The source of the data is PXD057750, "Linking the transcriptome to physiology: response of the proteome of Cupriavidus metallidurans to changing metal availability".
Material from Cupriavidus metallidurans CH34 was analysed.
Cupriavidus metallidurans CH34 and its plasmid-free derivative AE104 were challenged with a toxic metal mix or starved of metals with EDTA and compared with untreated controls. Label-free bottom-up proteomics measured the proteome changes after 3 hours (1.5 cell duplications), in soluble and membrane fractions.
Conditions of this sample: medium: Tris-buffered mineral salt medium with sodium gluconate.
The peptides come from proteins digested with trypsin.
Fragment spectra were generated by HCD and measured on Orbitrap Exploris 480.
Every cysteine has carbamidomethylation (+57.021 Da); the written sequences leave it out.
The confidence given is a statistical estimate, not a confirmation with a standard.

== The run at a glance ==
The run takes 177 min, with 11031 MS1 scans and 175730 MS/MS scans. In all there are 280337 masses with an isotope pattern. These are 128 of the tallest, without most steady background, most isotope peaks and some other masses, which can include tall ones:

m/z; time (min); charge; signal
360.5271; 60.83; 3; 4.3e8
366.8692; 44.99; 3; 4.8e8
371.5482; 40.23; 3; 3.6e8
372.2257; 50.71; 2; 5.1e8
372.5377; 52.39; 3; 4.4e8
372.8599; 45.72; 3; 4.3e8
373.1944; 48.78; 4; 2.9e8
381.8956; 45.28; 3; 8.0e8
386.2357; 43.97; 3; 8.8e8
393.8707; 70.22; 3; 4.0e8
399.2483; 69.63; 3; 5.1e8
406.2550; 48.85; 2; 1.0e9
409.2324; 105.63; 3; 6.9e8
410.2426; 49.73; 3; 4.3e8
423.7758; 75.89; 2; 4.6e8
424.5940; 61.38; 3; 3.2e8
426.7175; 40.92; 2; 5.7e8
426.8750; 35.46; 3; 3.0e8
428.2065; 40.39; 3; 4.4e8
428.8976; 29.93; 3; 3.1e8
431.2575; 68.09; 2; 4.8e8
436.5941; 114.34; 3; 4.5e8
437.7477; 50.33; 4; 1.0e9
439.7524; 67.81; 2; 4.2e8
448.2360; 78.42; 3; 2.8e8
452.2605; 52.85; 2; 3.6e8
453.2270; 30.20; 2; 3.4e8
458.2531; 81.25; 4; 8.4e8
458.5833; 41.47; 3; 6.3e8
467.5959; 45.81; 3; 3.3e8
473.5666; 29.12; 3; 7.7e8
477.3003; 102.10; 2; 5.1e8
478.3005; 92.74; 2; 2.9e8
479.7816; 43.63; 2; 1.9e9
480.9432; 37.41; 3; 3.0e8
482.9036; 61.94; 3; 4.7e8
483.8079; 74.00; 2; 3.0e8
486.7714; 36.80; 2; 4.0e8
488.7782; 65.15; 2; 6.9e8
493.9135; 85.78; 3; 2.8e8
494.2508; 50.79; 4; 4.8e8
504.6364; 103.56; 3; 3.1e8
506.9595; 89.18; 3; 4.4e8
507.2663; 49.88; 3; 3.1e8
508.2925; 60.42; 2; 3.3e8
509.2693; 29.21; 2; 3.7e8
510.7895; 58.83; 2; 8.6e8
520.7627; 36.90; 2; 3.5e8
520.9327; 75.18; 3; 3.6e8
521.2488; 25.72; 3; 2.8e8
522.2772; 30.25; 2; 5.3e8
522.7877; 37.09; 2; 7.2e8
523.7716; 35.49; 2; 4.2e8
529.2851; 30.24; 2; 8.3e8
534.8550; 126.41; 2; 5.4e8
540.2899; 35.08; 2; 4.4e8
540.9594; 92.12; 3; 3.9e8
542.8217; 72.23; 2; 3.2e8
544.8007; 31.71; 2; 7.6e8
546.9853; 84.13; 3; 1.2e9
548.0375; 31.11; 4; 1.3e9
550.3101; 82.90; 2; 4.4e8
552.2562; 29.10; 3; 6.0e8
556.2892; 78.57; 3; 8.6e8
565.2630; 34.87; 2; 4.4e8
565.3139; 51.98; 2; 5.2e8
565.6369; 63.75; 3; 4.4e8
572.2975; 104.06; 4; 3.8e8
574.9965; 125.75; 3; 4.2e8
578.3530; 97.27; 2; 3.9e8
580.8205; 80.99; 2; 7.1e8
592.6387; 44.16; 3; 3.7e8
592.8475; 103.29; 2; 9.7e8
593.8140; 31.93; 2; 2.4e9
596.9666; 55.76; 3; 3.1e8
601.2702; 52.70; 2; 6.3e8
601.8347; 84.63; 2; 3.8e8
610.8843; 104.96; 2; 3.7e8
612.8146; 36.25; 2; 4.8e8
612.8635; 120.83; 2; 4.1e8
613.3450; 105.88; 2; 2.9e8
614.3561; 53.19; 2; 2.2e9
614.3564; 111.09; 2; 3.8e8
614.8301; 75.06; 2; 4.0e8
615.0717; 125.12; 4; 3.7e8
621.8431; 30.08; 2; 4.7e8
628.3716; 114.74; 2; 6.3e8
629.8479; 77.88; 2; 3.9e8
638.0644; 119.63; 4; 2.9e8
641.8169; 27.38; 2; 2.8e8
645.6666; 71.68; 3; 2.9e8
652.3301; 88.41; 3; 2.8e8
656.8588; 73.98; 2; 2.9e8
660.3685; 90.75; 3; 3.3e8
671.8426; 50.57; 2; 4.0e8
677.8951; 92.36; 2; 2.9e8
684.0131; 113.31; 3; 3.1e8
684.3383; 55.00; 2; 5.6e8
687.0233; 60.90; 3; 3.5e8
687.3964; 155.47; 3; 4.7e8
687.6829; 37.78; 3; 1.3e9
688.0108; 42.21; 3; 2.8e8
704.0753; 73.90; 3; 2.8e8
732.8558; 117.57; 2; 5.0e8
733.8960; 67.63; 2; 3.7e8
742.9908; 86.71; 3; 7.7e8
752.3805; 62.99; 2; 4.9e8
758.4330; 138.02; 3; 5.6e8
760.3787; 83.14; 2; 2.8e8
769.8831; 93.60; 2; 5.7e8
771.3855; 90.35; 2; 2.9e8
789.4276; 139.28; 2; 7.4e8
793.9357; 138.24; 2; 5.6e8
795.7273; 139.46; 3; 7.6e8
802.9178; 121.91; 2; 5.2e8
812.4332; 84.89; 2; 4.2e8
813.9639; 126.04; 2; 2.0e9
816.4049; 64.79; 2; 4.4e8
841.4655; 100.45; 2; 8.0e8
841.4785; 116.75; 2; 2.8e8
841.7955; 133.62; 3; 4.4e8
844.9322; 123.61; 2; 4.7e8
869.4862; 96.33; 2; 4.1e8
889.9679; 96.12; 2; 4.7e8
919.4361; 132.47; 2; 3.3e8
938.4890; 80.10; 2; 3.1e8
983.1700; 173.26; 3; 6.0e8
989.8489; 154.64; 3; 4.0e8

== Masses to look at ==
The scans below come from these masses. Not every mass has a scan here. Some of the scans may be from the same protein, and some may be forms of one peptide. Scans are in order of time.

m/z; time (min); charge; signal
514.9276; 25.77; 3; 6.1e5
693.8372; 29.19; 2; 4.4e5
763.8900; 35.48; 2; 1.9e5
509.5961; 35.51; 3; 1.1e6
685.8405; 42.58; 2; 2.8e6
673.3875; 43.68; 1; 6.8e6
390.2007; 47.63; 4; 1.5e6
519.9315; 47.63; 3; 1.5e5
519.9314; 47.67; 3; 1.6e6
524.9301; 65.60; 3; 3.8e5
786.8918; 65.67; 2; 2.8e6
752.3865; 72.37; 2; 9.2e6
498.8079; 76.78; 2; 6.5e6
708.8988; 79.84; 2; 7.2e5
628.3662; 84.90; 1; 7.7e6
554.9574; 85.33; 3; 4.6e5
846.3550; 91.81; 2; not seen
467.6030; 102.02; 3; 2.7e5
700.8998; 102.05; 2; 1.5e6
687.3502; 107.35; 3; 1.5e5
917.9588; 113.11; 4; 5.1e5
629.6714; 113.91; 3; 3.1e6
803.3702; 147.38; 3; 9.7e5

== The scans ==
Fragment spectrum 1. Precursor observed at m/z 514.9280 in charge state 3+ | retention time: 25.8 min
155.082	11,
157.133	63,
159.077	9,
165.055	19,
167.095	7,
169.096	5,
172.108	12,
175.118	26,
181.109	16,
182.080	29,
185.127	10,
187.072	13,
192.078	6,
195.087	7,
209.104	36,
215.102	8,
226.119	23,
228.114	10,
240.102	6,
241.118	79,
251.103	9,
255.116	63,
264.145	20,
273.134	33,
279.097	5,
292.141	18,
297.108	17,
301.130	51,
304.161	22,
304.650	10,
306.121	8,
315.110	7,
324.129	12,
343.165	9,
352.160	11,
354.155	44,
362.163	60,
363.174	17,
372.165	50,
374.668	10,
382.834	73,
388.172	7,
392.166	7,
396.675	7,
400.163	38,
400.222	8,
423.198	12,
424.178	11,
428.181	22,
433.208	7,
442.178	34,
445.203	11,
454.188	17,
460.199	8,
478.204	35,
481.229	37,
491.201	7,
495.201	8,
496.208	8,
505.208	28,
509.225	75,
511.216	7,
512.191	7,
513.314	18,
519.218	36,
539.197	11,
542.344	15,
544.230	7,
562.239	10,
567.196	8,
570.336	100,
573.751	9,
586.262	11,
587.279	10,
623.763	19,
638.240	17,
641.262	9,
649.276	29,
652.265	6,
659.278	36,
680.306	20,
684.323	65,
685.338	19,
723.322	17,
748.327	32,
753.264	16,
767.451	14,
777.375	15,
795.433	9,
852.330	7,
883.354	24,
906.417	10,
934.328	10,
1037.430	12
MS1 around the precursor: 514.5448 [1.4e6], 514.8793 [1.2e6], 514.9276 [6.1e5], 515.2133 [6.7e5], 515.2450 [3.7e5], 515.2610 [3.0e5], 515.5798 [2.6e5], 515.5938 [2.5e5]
Peak assignments:
ion	m/z
y1	175.118
y2	304.161
y6(2+)	374.668
b5	513.314
a6	542.344
b6	570.336
y5-64	587.279
y6	748.327
Assignment: RVTVGGPQPAEM(+15.99)ER
P(correct): 90%
From: argininosuccinate lyase (argH, Q1LEA9)

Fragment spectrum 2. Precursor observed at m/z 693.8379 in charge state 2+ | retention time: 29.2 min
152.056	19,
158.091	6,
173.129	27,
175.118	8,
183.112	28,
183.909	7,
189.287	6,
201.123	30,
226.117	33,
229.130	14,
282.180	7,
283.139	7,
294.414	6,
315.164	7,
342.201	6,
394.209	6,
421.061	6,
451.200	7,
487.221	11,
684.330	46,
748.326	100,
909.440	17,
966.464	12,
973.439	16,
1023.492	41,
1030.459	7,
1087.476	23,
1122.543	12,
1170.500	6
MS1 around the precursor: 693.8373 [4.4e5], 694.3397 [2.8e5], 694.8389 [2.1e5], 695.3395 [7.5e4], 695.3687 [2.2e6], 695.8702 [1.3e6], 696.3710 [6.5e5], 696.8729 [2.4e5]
Peak assignments:
ion	m/z
y1-17	158.091
a2	173.129
y1	175.118
b2-18	183.112
b2	201.123
internal PQ	226.117
b3-18	282.180
internal GPQ	283.139
internal TVGG	315.164
internal PQPA	394.209
y3	451.200
y8(2+)	487.221
y6-64	684.330
y6	748.326
y8-64	909.440
y9-64	966.464
y8	973.439
y9	1030.459
y10	1087.476
y11-64	1122.543
Assignment: VTVGGPQPAEM(+15.99)ER
P(correct): 99%
From: argininosuccinate lyase (argH, Q1LEA9)

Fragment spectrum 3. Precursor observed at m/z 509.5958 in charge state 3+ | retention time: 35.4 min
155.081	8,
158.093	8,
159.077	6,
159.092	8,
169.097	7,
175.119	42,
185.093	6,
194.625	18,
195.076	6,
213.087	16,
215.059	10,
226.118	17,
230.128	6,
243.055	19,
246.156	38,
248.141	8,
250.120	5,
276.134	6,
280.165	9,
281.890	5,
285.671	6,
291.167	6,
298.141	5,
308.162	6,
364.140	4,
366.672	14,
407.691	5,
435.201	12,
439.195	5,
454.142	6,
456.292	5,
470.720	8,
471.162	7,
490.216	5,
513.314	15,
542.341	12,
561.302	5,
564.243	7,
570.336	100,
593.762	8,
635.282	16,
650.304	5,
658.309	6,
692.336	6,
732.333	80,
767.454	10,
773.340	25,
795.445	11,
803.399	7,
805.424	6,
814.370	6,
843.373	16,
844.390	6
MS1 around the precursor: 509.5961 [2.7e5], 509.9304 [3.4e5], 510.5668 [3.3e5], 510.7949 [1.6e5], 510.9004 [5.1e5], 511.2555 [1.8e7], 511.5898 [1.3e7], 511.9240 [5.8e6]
Against scan 1, the neutral mass is about 16.00 Da lighter. Recurring here: scan 1's b5, b6 and y1. Moved by the same mass, divided by the ion's charge: scan 1's y6 to 732.333, y6(2+) to 366.672.
Peak assignments:
ion	m/z
internal GP	155.081
y1-17	158.093
internal PA	169.097
y1	175.119
internal PQ	226.118
b6(2+)	285.671
internal PAE	298.141
y6(2+)	366.672
y3	435.201
b4	456.292
b5	513.314
a6	542.341
y4	564.243
b6	570.336
y5	635.282
y6	732.333
a8	767.454
b8	795.445
y7-17	843.373
Assignment: RVTVGGPQPAEMER
P(correct): 99%
From: argininosuccinate lyase (argH, Q1LEA9)

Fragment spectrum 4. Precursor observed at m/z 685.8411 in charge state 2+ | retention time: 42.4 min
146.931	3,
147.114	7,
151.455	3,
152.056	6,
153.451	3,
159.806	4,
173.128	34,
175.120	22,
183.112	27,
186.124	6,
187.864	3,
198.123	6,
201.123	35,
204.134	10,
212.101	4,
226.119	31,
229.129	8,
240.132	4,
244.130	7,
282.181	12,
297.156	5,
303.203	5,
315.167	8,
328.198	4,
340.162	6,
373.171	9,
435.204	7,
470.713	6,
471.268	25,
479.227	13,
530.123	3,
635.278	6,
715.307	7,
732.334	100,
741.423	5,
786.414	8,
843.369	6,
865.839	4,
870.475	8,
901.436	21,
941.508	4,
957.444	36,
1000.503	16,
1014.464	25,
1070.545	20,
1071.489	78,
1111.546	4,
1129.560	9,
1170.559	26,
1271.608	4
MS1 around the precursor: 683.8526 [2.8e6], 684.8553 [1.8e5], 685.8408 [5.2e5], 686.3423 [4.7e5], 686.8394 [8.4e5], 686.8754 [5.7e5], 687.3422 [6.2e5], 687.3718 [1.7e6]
Compared with scan 2, the neutral mass is about 15.99 Da lighter. Recurring here: that scan's b2 and y1. Moved by the same mass, divided by the ion's charge: that scan's y3 to 435.204, y6 to 732.334, y8 to 957.444, y8(2+) to 479.227, y9 to 1014.464.
Peak assignments:
ion	m/z
a2	173.128
y1	175.120
b2-18	183.112
internal PQ-28	198.123
b2	201.123
internal GGP	212.101
internal PQ	226.119
b3-18	282.181
internal QPA	297.156
internal TVGG	315.167
internal GGPQ	340.162
y3	435.204
y8-17(2+)	470.713
y8(2+)	479.227
y5	635.278
y6-17	715.307
y6	732.334
y7-17	843.369
y8	957.444
y9	1014.464
y10	1071.489
y11	1170.559
y12	1271.608
Assignment: VTVGGPQPAEMER
P(correct): 99%
From: argininosuccinate lyase (argH, Q1LEA9)
Further peaks fit a co-eluting peptide: SGVEVDTVDGPAAR, charge 2, m/z 686.84; its peaks: b3 244.130, b4 373.171, y5 471.268, y8 786.414, y9 901.436, y10 1000.503

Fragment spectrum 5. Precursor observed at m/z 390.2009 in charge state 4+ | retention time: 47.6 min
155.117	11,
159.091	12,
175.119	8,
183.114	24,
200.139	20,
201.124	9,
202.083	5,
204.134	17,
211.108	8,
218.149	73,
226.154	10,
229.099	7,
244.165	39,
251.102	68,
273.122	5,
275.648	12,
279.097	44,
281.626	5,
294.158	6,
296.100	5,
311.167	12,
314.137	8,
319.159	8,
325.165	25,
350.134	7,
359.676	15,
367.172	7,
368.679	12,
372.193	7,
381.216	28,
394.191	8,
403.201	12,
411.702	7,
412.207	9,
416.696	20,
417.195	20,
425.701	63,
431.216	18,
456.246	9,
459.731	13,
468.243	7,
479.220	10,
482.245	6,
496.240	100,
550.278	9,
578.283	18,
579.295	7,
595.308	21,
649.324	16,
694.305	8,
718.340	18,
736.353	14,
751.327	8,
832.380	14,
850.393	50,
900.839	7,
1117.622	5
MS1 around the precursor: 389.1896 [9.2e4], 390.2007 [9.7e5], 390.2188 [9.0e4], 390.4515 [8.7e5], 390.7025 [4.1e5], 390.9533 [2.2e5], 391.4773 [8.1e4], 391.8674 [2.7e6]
Peak assignments:
ion	m/z
y2-18	200.139
y2-17	201.124
internal SN	202.083
y2	218.149
internal DY-28	251.102
internal ASN	273.122
internal DY	279.097
b3	294.158
b6(2+)	325.165
internal DYA	350.134
b7-18(2+)	359.676
b7(2+)	368.679
y3	381.216
y7-17(2+)	403.201
b8-18(2+)	416.696
b8-17(2+)	417.195
b8(2+)	425.701
b4	431.216
y4-17	479.220
b9(2+)	482.245
y4	496.240
b5	578.283
y5	595.308
b6	649.324
b7-18	718.340
b7	736.353
b8-18	832.380
b8	850.393
Assignment: VGHHFASNLVDYAK
P(correct): 99%
From: argininosuccinate lyase (argH, Q1LEA9)

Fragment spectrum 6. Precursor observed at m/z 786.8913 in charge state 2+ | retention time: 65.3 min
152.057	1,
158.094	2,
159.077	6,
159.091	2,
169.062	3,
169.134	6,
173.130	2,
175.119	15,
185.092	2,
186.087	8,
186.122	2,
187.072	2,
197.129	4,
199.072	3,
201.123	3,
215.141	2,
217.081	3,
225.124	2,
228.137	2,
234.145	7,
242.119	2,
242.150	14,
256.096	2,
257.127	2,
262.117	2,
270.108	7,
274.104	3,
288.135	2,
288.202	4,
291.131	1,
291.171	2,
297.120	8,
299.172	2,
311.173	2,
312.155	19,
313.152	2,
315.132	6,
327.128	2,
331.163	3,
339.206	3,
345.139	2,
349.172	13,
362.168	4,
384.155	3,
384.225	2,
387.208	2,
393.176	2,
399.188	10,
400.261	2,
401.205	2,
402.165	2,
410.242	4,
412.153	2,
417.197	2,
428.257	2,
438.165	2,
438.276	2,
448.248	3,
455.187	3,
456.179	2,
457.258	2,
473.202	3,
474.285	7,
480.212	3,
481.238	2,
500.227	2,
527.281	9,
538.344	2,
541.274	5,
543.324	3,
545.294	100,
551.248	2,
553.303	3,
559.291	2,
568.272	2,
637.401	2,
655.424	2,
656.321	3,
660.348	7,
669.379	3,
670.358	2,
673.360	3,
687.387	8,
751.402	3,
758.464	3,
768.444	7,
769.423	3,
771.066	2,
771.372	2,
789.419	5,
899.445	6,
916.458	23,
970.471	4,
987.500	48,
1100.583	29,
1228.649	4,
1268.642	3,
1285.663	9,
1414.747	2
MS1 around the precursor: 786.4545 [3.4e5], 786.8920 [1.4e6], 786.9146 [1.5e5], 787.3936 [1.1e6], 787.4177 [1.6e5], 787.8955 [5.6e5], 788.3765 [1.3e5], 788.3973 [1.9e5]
Peak assignments:
ion	m/z
y1-17	158.094
b2	159.077
immonium W	159.091
y1	175.119
b3-18	270.108
internal SEG	274.104
y2	288.202
internal EGQ-18	297.120
internal GQL	299.172
internal EGQ	315.132
b4-18	327.128
b4	345.139
b5-18	455.187
b5-17	456.179
y3-17	457.258
b5	473.202
y3	474.285
b6-18	568.272
y5	660.348
y6-17	771.372
y7-17	899.445
y7	916.458
y8-17	970.471
y8	987.500
y9	1100.583
y10	1228.649
y11-17	1268.642
y11	1285.663
Assignment: ASEGQLAQQDAWIR
P(correct): 99%
From: argininosuccinate lyase (argH, Q1LEA9)

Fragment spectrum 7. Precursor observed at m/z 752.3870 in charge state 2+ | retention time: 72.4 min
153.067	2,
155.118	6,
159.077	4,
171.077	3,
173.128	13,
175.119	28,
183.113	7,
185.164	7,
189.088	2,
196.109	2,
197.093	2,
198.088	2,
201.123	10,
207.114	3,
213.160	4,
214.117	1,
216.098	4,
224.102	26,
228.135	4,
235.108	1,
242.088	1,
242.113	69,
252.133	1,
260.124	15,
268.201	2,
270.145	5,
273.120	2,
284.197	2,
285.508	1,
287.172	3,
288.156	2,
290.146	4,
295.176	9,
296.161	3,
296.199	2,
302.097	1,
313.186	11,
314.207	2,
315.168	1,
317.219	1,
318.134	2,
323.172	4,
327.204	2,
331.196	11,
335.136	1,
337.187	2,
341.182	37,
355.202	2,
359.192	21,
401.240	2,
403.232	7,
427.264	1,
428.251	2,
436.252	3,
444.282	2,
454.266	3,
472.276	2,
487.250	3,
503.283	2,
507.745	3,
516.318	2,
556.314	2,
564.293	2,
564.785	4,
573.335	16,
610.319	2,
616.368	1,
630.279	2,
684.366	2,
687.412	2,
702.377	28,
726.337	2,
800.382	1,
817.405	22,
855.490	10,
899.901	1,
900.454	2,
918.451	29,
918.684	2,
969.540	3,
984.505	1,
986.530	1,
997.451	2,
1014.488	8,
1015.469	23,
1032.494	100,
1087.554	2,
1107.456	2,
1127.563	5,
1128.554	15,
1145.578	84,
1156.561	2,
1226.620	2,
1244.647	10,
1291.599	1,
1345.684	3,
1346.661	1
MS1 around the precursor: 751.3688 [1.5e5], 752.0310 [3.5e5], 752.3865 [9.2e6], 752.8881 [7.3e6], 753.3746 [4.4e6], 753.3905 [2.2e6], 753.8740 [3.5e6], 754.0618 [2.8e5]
Peak assignments:
ion	m/z
b2	159.077
internal ST-18	171.077
internal TV-28	173.128
y1	175.119
internal TV-18	183.113
internal VI-28	185.164
internal ST	189.088
internal NT-18	198.088
internal TV	201.123
internal VI	213.160
internal NT	216.098
internal IN	228.135
b3-18	242.113
b3	260.124
internal STV-18	270.145
y2-17	273.120
internal GLL	284.197
internal STV	288.156
y2	290.146
internal TVI-18	296.199
internal DEG	302.097
internal TVI	314.207
internal VIN	327.204
a4	331.196
b4-18	341.182
b4	359.192
internal STVI	401.240
y3	403.232
internal TVIN	428.251
a5	444.282
b5-18	454.266
b5	472.276
y9-18(2+)	507.745
y4	516.318
y5-17	556.314
y10-18(2+)	564.293
y10-17(2+)	564.785
y5	573.335
y6-18	684.366
y6	702.377
y7-17	800.382
y7	817.405
y8	918.451
y9-18	1014.488
y9-17	1015.469
y9	1032.494
y10-18	1127.563
y10-17	1128.554
y10	1145.578
y11	1244.647
y12	1345.684
Assignment: ASTVINTDEGLLDR
P(correct): 99%
From: argininosuccinate lyase (argH, Q1LEA9)

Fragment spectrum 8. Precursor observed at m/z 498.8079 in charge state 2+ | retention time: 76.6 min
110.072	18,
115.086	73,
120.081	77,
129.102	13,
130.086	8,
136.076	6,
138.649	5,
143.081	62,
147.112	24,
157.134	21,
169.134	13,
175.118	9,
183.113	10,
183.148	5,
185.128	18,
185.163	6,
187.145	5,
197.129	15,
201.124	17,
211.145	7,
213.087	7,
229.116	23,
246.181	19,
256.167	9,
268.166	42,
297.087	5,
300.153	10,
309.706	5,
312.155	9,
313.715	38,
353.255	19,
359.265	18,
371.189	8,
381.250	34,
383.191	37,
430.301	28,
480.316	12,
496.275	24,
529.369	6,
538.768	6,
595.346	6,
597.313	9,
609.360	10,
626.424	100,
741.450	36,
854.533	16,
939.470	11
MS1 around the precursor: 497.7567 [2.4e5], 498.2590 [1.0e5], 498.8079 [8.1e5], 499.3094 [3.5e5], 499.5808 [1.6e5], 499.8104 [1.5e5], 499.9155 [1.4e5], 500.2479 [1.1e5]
Peak assignments:
ion	m/z
a2	115.086
y1-18	129.102
y1-17	130.086
b2	143.081
y1	147.112
internal AL-28	157.134
internal PV-28	169.134
internal AL	185.128
internal PV	197.129
internal LD-28	201.124
internal DP	213.087
internal LD	229.116
y2	246.181
b3	256.167
internal PVA	268.166
internal ALD	300.153
internal DPV	312.155
y6(2+)	313.715
y3	359.265
b4	371.189
internal PVAI	381.250
internal DPVA	383.191
y4	430.301
internal PVAIV	480.316
y5	529.369
y6	626.424
y7	741.450
y8	854.533
Assignment: AALDPVAIVK
P(correct): 99%
From: argininosuccinate lyase (argH, Q1LEA9)

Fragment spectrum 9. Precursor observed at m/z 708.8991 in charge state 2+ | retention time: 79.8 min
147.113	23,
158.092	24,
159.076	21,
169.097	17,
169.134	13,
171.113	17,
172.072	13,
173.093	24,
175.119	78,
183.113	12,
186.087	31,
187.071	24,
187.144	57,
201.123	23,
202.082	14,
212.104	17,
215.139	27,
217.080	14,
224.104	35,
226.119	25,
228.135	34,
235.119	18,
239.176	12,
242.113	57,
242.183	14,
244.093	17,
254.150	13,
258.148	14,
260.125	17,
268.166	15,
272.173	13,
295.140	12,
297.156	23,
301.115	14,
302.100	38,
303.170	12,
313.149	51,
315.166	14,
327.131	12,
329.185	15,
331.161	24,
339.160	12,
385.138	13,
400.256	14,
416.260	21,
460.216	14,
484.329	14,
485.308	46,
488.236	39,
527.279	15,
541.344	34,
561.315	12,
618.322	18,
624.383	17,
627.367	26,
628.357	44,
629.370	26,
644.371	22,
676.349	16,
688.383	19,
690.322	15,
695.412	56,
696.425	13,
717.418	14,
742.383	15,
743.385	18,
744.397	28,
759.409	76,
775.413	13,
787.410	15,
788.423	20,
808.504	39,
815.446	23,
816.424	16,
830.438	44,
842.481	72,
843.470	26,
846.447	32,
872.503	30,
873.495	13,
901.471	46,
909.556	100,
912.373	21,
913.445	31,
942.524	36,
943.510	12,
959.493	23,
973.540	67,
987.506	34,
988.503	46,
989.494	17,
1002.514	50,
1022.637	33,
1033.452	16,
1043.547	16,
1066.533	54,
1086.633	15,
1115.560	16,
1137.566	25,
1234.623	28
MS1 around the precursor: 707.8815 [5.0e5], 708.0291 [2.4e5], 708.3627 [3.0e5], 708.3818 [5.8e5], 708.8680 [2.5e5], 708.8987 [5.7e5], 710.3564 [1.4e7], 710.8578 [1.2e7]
Peak assignments:
ion	m/z
y1-17	158.092
b2	159.076
y1	175.119
b3-18	242.113
internal GPV	254.150
b3	260.125
b4-18	313.149
b4	331.161
y4	484.329
b6-18	527.279
y5	541.344
y6-64	624.383
y6	688.383
y7-17	742.383
y7	759.409
y8-64	808.504
y8	872.503
y9-64	909.556
y9	973.540
y10-64	1022.637
y10	1086.633
Assignment: ASTAITLAM(+15.99)GPVIR
P(correct): 99%
From: argininosuccinate lyase (argH, Q1LEA9)

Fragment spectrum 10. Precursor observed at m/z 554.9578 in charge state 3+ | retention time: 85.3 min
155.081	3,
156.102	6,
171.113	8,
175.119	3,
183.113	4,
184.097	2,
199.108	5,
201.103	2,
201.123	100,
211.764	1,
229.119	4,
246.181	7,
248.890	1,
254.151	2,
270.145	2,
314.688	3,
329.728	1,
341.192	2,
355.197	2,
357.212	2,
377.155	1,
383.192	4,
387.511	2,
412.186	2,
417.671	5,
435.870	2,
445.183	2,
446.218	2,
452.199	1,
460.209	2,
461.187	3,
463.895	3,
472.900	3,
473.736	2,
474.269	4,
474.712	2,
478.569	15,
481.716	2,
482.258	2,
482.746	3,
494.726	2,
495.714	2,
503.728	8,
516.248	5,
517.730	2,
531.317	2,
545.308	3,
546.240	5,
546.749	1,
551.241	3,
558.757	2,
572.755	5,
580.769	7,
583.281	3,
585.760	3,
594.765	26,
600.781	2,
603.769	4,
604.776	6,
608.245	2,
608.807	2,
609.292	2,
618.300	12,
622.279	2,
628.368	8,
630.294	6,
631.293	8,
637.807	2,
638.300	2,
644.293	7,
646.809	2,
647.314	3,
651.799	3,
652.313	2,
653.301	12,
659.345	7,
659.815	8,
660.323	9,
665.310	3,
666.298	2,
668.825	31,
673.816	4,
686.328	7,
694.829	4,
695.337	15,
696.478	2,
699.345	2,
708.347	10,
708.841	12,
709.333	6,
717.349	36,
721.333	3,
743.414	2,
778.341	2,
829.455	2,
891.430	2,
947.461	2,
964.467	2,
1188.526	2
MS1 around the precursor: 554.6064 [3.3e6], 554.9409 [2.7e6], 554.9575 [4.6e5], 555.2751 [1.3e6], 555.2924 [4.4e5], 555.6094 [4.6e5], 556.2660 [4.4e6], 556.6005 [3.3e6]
Peak assignments:
ion	m/z
y1	175.119
b4	445.183
b8(2+)	446.218
y4	474.269
y5	545.308
b5	608.245
y6	659.345
b6	721.333
y8	829.455
b8	891.430
Assignment: SYGHYLLGINAGLER
P(correct): 85%
From: argininosuccinate lyase (argH, Q1LEA9)

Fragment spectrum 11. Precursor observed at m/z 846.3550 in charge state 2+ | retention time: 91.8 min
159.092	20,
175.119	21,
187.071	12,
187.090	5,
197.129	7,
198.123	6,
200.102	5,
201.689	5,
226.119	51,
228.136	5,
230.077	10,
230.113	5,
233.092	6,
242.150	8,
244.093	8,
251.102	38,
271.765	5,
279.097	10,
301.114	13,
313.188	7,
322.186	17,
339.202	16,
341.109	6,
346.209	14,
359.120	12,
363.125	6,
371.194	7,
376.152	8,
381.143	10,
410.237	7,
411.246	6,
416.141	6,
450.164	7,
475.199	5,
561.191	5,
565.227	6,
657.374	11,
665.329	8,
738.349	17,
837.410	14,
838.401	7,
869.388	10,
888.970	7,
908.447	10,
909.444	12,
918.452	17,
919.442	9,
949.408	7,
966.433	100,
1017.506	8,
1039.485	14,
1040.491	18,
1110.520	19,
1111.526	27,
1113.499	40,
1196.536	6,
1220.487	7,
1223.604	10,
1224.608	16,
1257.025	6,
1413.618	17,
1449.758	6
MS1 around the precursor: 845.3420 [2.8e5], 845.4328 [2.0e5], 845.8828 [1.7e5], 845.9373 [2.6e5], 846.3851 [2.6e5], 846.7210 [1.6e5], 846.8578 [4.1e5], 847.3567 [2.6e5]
Peak assignments:
ion	m/z
y1	175.119
internal GGE	244.093
a2	251.102
b2	279.097
internal GGGE	301.114
y2	322.186
b5	450.164
y8-17(2+)	475.199
b6-18	561.191
y6	738.349
y7	869.388
y8-17	949.408
y8	966.433
y9	1113.499
y13	1413.618
Assignment: DYGGGEFPMSEAEFR
P(correct): 99%
From: argininosuccinate lyase (argH, Q1LEA9)
Further peaks fit a co-eluting peptide: AGIPQIAMATAPEYTR, charge 2, m/z 845.44; its peaks: b3 242.150, b4 339.202, y5 665.329, y7 837.410, y8 908.447, y9 1039.485, y10 1110.520, y11 1223.604

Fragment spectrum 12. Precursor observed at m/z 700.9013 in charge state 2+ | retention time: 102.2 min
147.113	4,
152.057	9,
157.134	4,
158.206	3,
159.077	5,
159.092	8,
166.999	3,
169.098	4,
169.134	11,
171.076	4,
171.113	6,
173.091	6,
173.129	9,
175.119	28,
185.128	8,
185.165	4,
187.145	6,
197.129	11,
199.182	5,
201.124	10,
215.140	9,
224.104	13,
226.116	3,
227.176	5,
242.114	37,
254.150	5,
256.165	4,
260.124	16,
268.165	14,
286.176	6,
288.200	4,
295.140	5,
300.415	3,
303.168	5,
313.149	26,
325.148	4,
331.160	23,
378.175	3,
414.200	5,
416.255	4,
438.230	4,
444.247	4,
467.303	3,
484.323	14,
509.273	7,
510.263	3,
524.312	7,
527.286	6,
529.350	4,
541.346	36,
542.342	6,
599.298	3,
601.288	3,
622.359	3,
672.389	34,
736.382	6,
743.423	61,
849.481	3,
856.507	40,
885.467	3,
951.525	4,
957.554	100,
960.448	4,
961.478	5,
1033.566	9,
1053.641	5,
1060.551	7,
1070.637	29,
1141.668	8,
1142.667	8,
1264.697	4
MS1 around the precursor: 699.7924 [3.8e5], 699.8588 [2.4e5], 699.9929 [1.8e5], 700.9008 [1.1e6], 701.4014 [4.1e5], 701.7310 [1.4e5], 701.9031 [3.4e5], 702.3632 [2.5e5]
Against scan 9, the neutral mass is about 16.00 Da lighter. The peaks in common include scan 9's b2, b3, b4, y1, y4 and y5. Moved by the same mass: that scan's y6 to 672.389, y7 to 743.423, y8 to 856.507, y9 to 957.554, y10 to 1070.637.
Peak assignments:
ion	m/z
internal AI-28	157.134
b2	159.077
internal PV-28	169.134
internal TA	173.091
y1	175.119
internal AI	185.128
internal IT-28	187.145
internal PV	197.129
internal IT	215.140
b3-18	242.114
internal GPV	254.150
b3	260.124
internal TAI-18	268.165
internal TAI	286.176
y2	288.200
a4	303.168
b4-18	313.149
b4	331.160
b5	444.247
y4	484.323
b6-18	527.286
y5	541.346
y6	672.389
y7	743.423
y8	856.507
y9	957.554
y10	1070.637
y11	1141.668
y11+i	1142.667
Assignment: ASTAITLAMGPVIR
P(correct): 99%
From: argininosuccinate lyase (argH, Q1LEA9)

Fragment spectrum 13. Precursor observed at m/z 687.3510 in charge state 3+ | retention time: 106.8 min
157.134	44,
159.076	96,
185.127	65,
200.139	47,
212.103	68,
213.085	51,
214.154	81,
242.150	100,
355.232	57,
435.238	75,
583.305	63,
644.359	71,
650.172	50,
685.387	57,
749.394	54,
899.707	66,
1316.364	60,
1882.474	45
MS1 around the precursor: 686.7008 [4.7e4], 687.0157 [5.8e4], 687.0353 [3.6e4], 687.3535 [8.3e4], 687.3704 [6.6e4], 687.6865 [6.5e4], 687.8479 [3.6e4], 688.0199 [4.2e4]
Peak assignments: -
Assignment: not identified

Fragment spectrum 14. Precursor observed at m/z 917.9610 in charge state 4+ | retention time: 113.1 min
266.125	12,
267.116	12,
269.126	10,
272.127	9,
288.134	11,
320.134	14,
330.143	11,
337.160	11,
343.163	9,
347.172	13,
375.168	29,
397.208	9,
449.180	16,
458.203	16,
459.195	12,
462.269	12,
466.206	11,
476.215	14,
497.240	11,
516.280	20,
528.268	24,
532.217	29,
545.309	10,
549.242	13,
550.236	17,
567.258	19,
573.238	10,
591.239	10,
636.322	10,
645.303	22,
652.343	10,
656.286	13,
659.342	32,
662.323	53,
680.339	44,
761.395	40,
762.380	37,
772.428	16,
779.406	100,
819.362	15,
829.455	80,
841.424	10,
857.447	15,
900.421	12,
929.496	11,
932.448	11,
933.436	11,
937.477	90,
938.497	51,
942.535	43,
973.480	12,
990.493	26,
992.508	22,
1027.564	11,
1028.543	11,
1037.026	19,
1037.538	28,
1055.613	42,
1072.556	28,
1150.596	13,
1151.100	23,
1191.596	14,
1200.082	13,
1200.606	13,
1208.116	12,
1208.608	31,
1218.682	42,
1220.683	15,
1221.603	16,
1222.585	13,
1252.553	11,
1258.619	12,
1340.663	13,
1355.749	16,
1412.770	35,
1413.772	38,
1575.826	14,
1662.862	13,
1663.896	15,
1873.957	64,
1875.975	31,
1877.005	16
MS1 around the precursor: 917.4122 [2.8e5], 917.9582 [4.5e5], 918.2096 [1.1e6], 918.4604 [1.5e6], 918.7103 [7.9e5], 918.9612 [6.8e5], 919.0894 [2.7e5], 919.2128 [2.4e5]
Relative to scan 10, this peptide measures about 2005.96 Da heavier. Shared peaks include scan 10's y5, y6 and y8.
Peak assignments:
ion	m/z
b2	266.125
internal N(+0.98)GV	272.127
b3-17	320.134
b3	337.160
internal N(+0.98)GVA	343.163
internal PNY	375.168
b4-17	449.180
b4	466.206
internal PNYT	476.215
y5-17	528.268
y5	545.309
b5-18	549.242
b5-17	550.236
b5	567.258
internal PNYTN(+0.98)	591.239
a6	652.343
y6	659.342
b6-18	662.323
b6	680.339
b7-18	761.395
b7-17	762.380
y7	772.428
b7	779.406
y8	829.455
y17(2+)	937.477
y9	942.535
b9-17	973.480
b9	990.493
y18-18(2+)	992.508
y19(2+)	1037.026
y10	1055.613
y20(2+)	1072.556
y22(2+)	1150.596
y22(2+)+i	1151.100
y23(2+)	1208.116
y23(2+)+i	1208.608
y11	1218.682
y24(2+)	1258.619
y12	1355.749
y13	1412.770
y13+i	1413.772
y14	1575.826
y15	1662.862
y17	1873.957
Assignment: QHAETIVPNYTN(+0.98)GVAAQPNSYGHYLLGINAGLER
P(correct): 60%
Other candidates: QHAETIVPNYTNGVAAQPNSYGHYLLGINAGLER selected as M+1 (25%)
The 1 Da shift has two readings: isotope or deamidation.
From: argininosuccinate lyase (argH, Q1LEA9)

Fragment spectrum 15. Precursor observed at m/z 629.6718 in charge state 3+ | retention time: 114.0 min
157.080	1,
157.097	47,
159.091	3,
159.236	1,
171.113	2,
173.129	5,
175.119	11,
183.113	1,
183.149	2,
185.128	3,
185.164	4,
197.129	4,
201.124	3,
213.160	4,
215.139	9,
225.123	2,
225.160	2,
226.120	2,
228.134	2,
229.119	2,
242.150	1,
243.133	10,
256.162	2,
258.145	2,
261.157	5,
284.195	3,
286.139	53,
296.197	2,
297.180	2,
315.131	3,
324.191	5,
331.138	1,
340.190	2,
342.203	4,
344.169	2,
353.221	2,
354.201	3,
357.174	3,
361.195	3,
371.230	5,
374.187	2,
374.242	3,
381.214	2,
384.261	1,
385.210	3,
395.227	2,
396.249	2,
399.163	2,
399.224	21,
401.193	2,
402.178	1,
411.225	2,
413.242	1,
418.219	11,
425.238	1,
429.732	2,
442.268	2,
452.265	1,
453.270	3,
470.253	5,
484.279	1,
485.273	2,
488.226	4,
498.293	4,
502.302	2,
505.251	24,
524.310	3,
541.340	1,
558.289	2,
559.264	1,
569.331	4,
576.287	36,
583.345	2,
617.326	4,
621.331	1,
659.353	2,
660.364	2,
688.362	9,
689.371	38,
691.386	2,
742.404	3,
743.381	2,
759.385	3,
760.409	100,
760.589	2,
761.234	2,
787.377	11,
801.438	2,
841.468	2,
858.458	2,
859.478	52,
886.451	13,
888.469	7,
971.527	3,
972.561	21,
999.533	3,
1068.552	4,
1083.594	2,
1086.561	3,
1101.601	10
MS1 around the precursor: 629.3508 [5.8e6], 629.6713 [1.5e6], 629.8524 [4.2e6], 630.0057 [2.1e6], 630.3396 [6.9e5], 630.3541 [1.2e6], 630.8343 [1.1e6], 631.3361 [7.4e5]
Peak assignments:
ion	m/z
y2	261.157
y3	374.242
y4-17	485.273
y4	502.302
y5	617.326
y6	688.362
y13-17(2+)	742.404
a7	759.385
b7	787.377
y7	801.438
b8	886.451
y8	888.469
b9	999.533
b10-18	1068.552
y10-17	1083.594
b10	1086.561
Assignment: AAMLRDEVLSLADQLNK
P(correct): 90%
From: argininosuccinate lyase (argH, Q1LEA9)

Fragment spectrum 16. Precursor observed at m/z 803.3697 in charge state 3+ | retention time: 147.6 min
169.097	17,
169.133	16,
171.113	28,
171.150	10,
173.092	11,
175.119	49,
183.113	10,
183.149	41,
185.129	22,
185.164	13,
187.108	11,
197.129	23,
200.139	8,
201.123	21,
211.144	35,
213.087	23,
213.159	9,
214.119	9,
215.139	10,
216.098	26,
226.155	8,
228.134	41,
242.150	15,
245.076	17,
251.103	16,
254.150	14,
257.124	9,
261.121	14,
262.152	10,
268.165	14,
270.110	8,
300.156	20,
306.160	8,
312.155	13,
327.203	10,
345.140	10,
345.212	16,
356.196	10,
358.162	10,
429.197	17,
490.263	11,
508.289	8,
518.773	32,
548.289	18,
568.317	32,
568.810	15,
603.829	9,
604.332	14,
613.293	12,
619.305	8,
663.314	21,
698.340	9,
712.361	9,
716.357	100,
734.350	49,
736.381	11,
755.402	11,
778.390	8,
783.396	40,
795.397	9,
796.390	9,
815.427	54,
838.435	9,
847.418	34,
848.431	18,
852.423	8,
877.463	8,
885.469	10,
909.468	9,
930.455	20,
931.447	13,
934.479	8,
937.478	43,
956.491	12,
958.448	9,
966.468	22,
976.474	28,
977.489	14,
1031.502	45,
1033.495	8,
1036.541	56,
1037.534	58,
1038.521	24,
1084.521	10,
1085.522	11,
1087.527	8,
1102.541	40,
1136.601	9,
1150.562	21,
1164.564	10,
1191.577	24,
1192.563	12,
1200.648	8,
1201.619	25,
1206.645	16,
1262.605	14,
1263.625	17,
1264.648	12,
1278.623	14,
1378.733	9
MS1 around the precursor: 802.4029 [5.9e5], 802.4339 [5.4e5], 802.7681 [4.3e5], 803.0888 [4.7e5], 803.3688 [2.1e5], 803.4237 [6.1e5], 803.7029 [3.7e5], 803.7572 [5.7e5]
Peak assignments:
ion	m/z
y1	175.119
b2	185.129
b3	300.156
y2	306.160
b4	429.197
y4	548.289
y5	663.314
y6	734.350
y8	976.474
y10	1191.577
y11	1262.605
Assignment: ALDELDSDWTASQELADELMR
P(correct): 99%
From: argininosuccinate lyase (argH, Q1LEA9)

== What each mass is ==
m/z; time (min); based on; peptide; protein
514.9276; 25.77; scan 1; RVTVGGPQPAEM(+15.99)ER; argH
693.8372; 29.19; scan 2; VTVGGPQPAEM(+15.99)ER; argH
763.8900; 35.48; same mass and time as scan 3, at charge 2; RVTVGGPQPAEMER; argH
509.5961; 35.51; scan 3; RVTVGGPQPAEMER; argH
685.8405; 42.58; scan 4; VTVGGPQPAEMER; argH
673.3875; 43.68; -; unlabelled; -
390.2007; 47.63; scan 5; VGHHFASNLVDYAK; argH
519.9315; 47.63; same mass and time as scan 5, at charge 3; VGHHFASNLVDYAK; argH
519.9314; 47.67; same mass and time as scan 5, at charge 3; VGHHFASNLVDYAK; argH
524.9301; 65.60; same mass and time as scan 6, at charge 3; ASEGQLAQQDAWIR; argH
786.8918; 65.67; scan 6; ASEGQLAQQDAWIR; argH
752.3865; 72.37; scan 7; ASTVINTDEGLLDR; argH
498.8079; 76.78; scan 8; AALDPVAIVK; argH
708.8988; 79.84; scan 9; ASTAITLAM(+15.99)GPVIR; argH
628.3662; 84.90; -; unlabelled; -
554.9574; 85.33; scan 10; SYGHYLLGINAGLER; argH
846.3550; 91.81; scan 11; DYGGGEFPMSEAEFR; argH
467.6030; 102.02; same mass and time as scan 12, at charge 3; ASTAITLAMGPVIR; argH
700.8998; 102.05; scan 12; ASTAITLAMGPVIR; argH
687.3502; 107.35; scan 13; unlabelled; -
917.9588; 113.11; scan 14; QHAETIVPNYTN(+0.98)GVAAQPNSYGHYLLGINAGLER (uncertain); argH
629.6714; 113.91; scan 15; AAMLRDEVLSLADQLNK; argH
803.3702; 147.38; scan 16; ALDELDSDWTASQELADELMR; argH

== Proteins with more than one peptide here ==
- Scans 1, 2, 3, 4, 5, 6, 7, 8, 9, 10, 11, 12, 14, 15 and 16: 12 peptides of argininosuccinate lyase (argH, Q1LEA9). These scans cover residues 51-64, 125-141, 152-185, 307-320, 365-385, 393-406, 430-454, 456-469 and 473-486 of its 508 residues.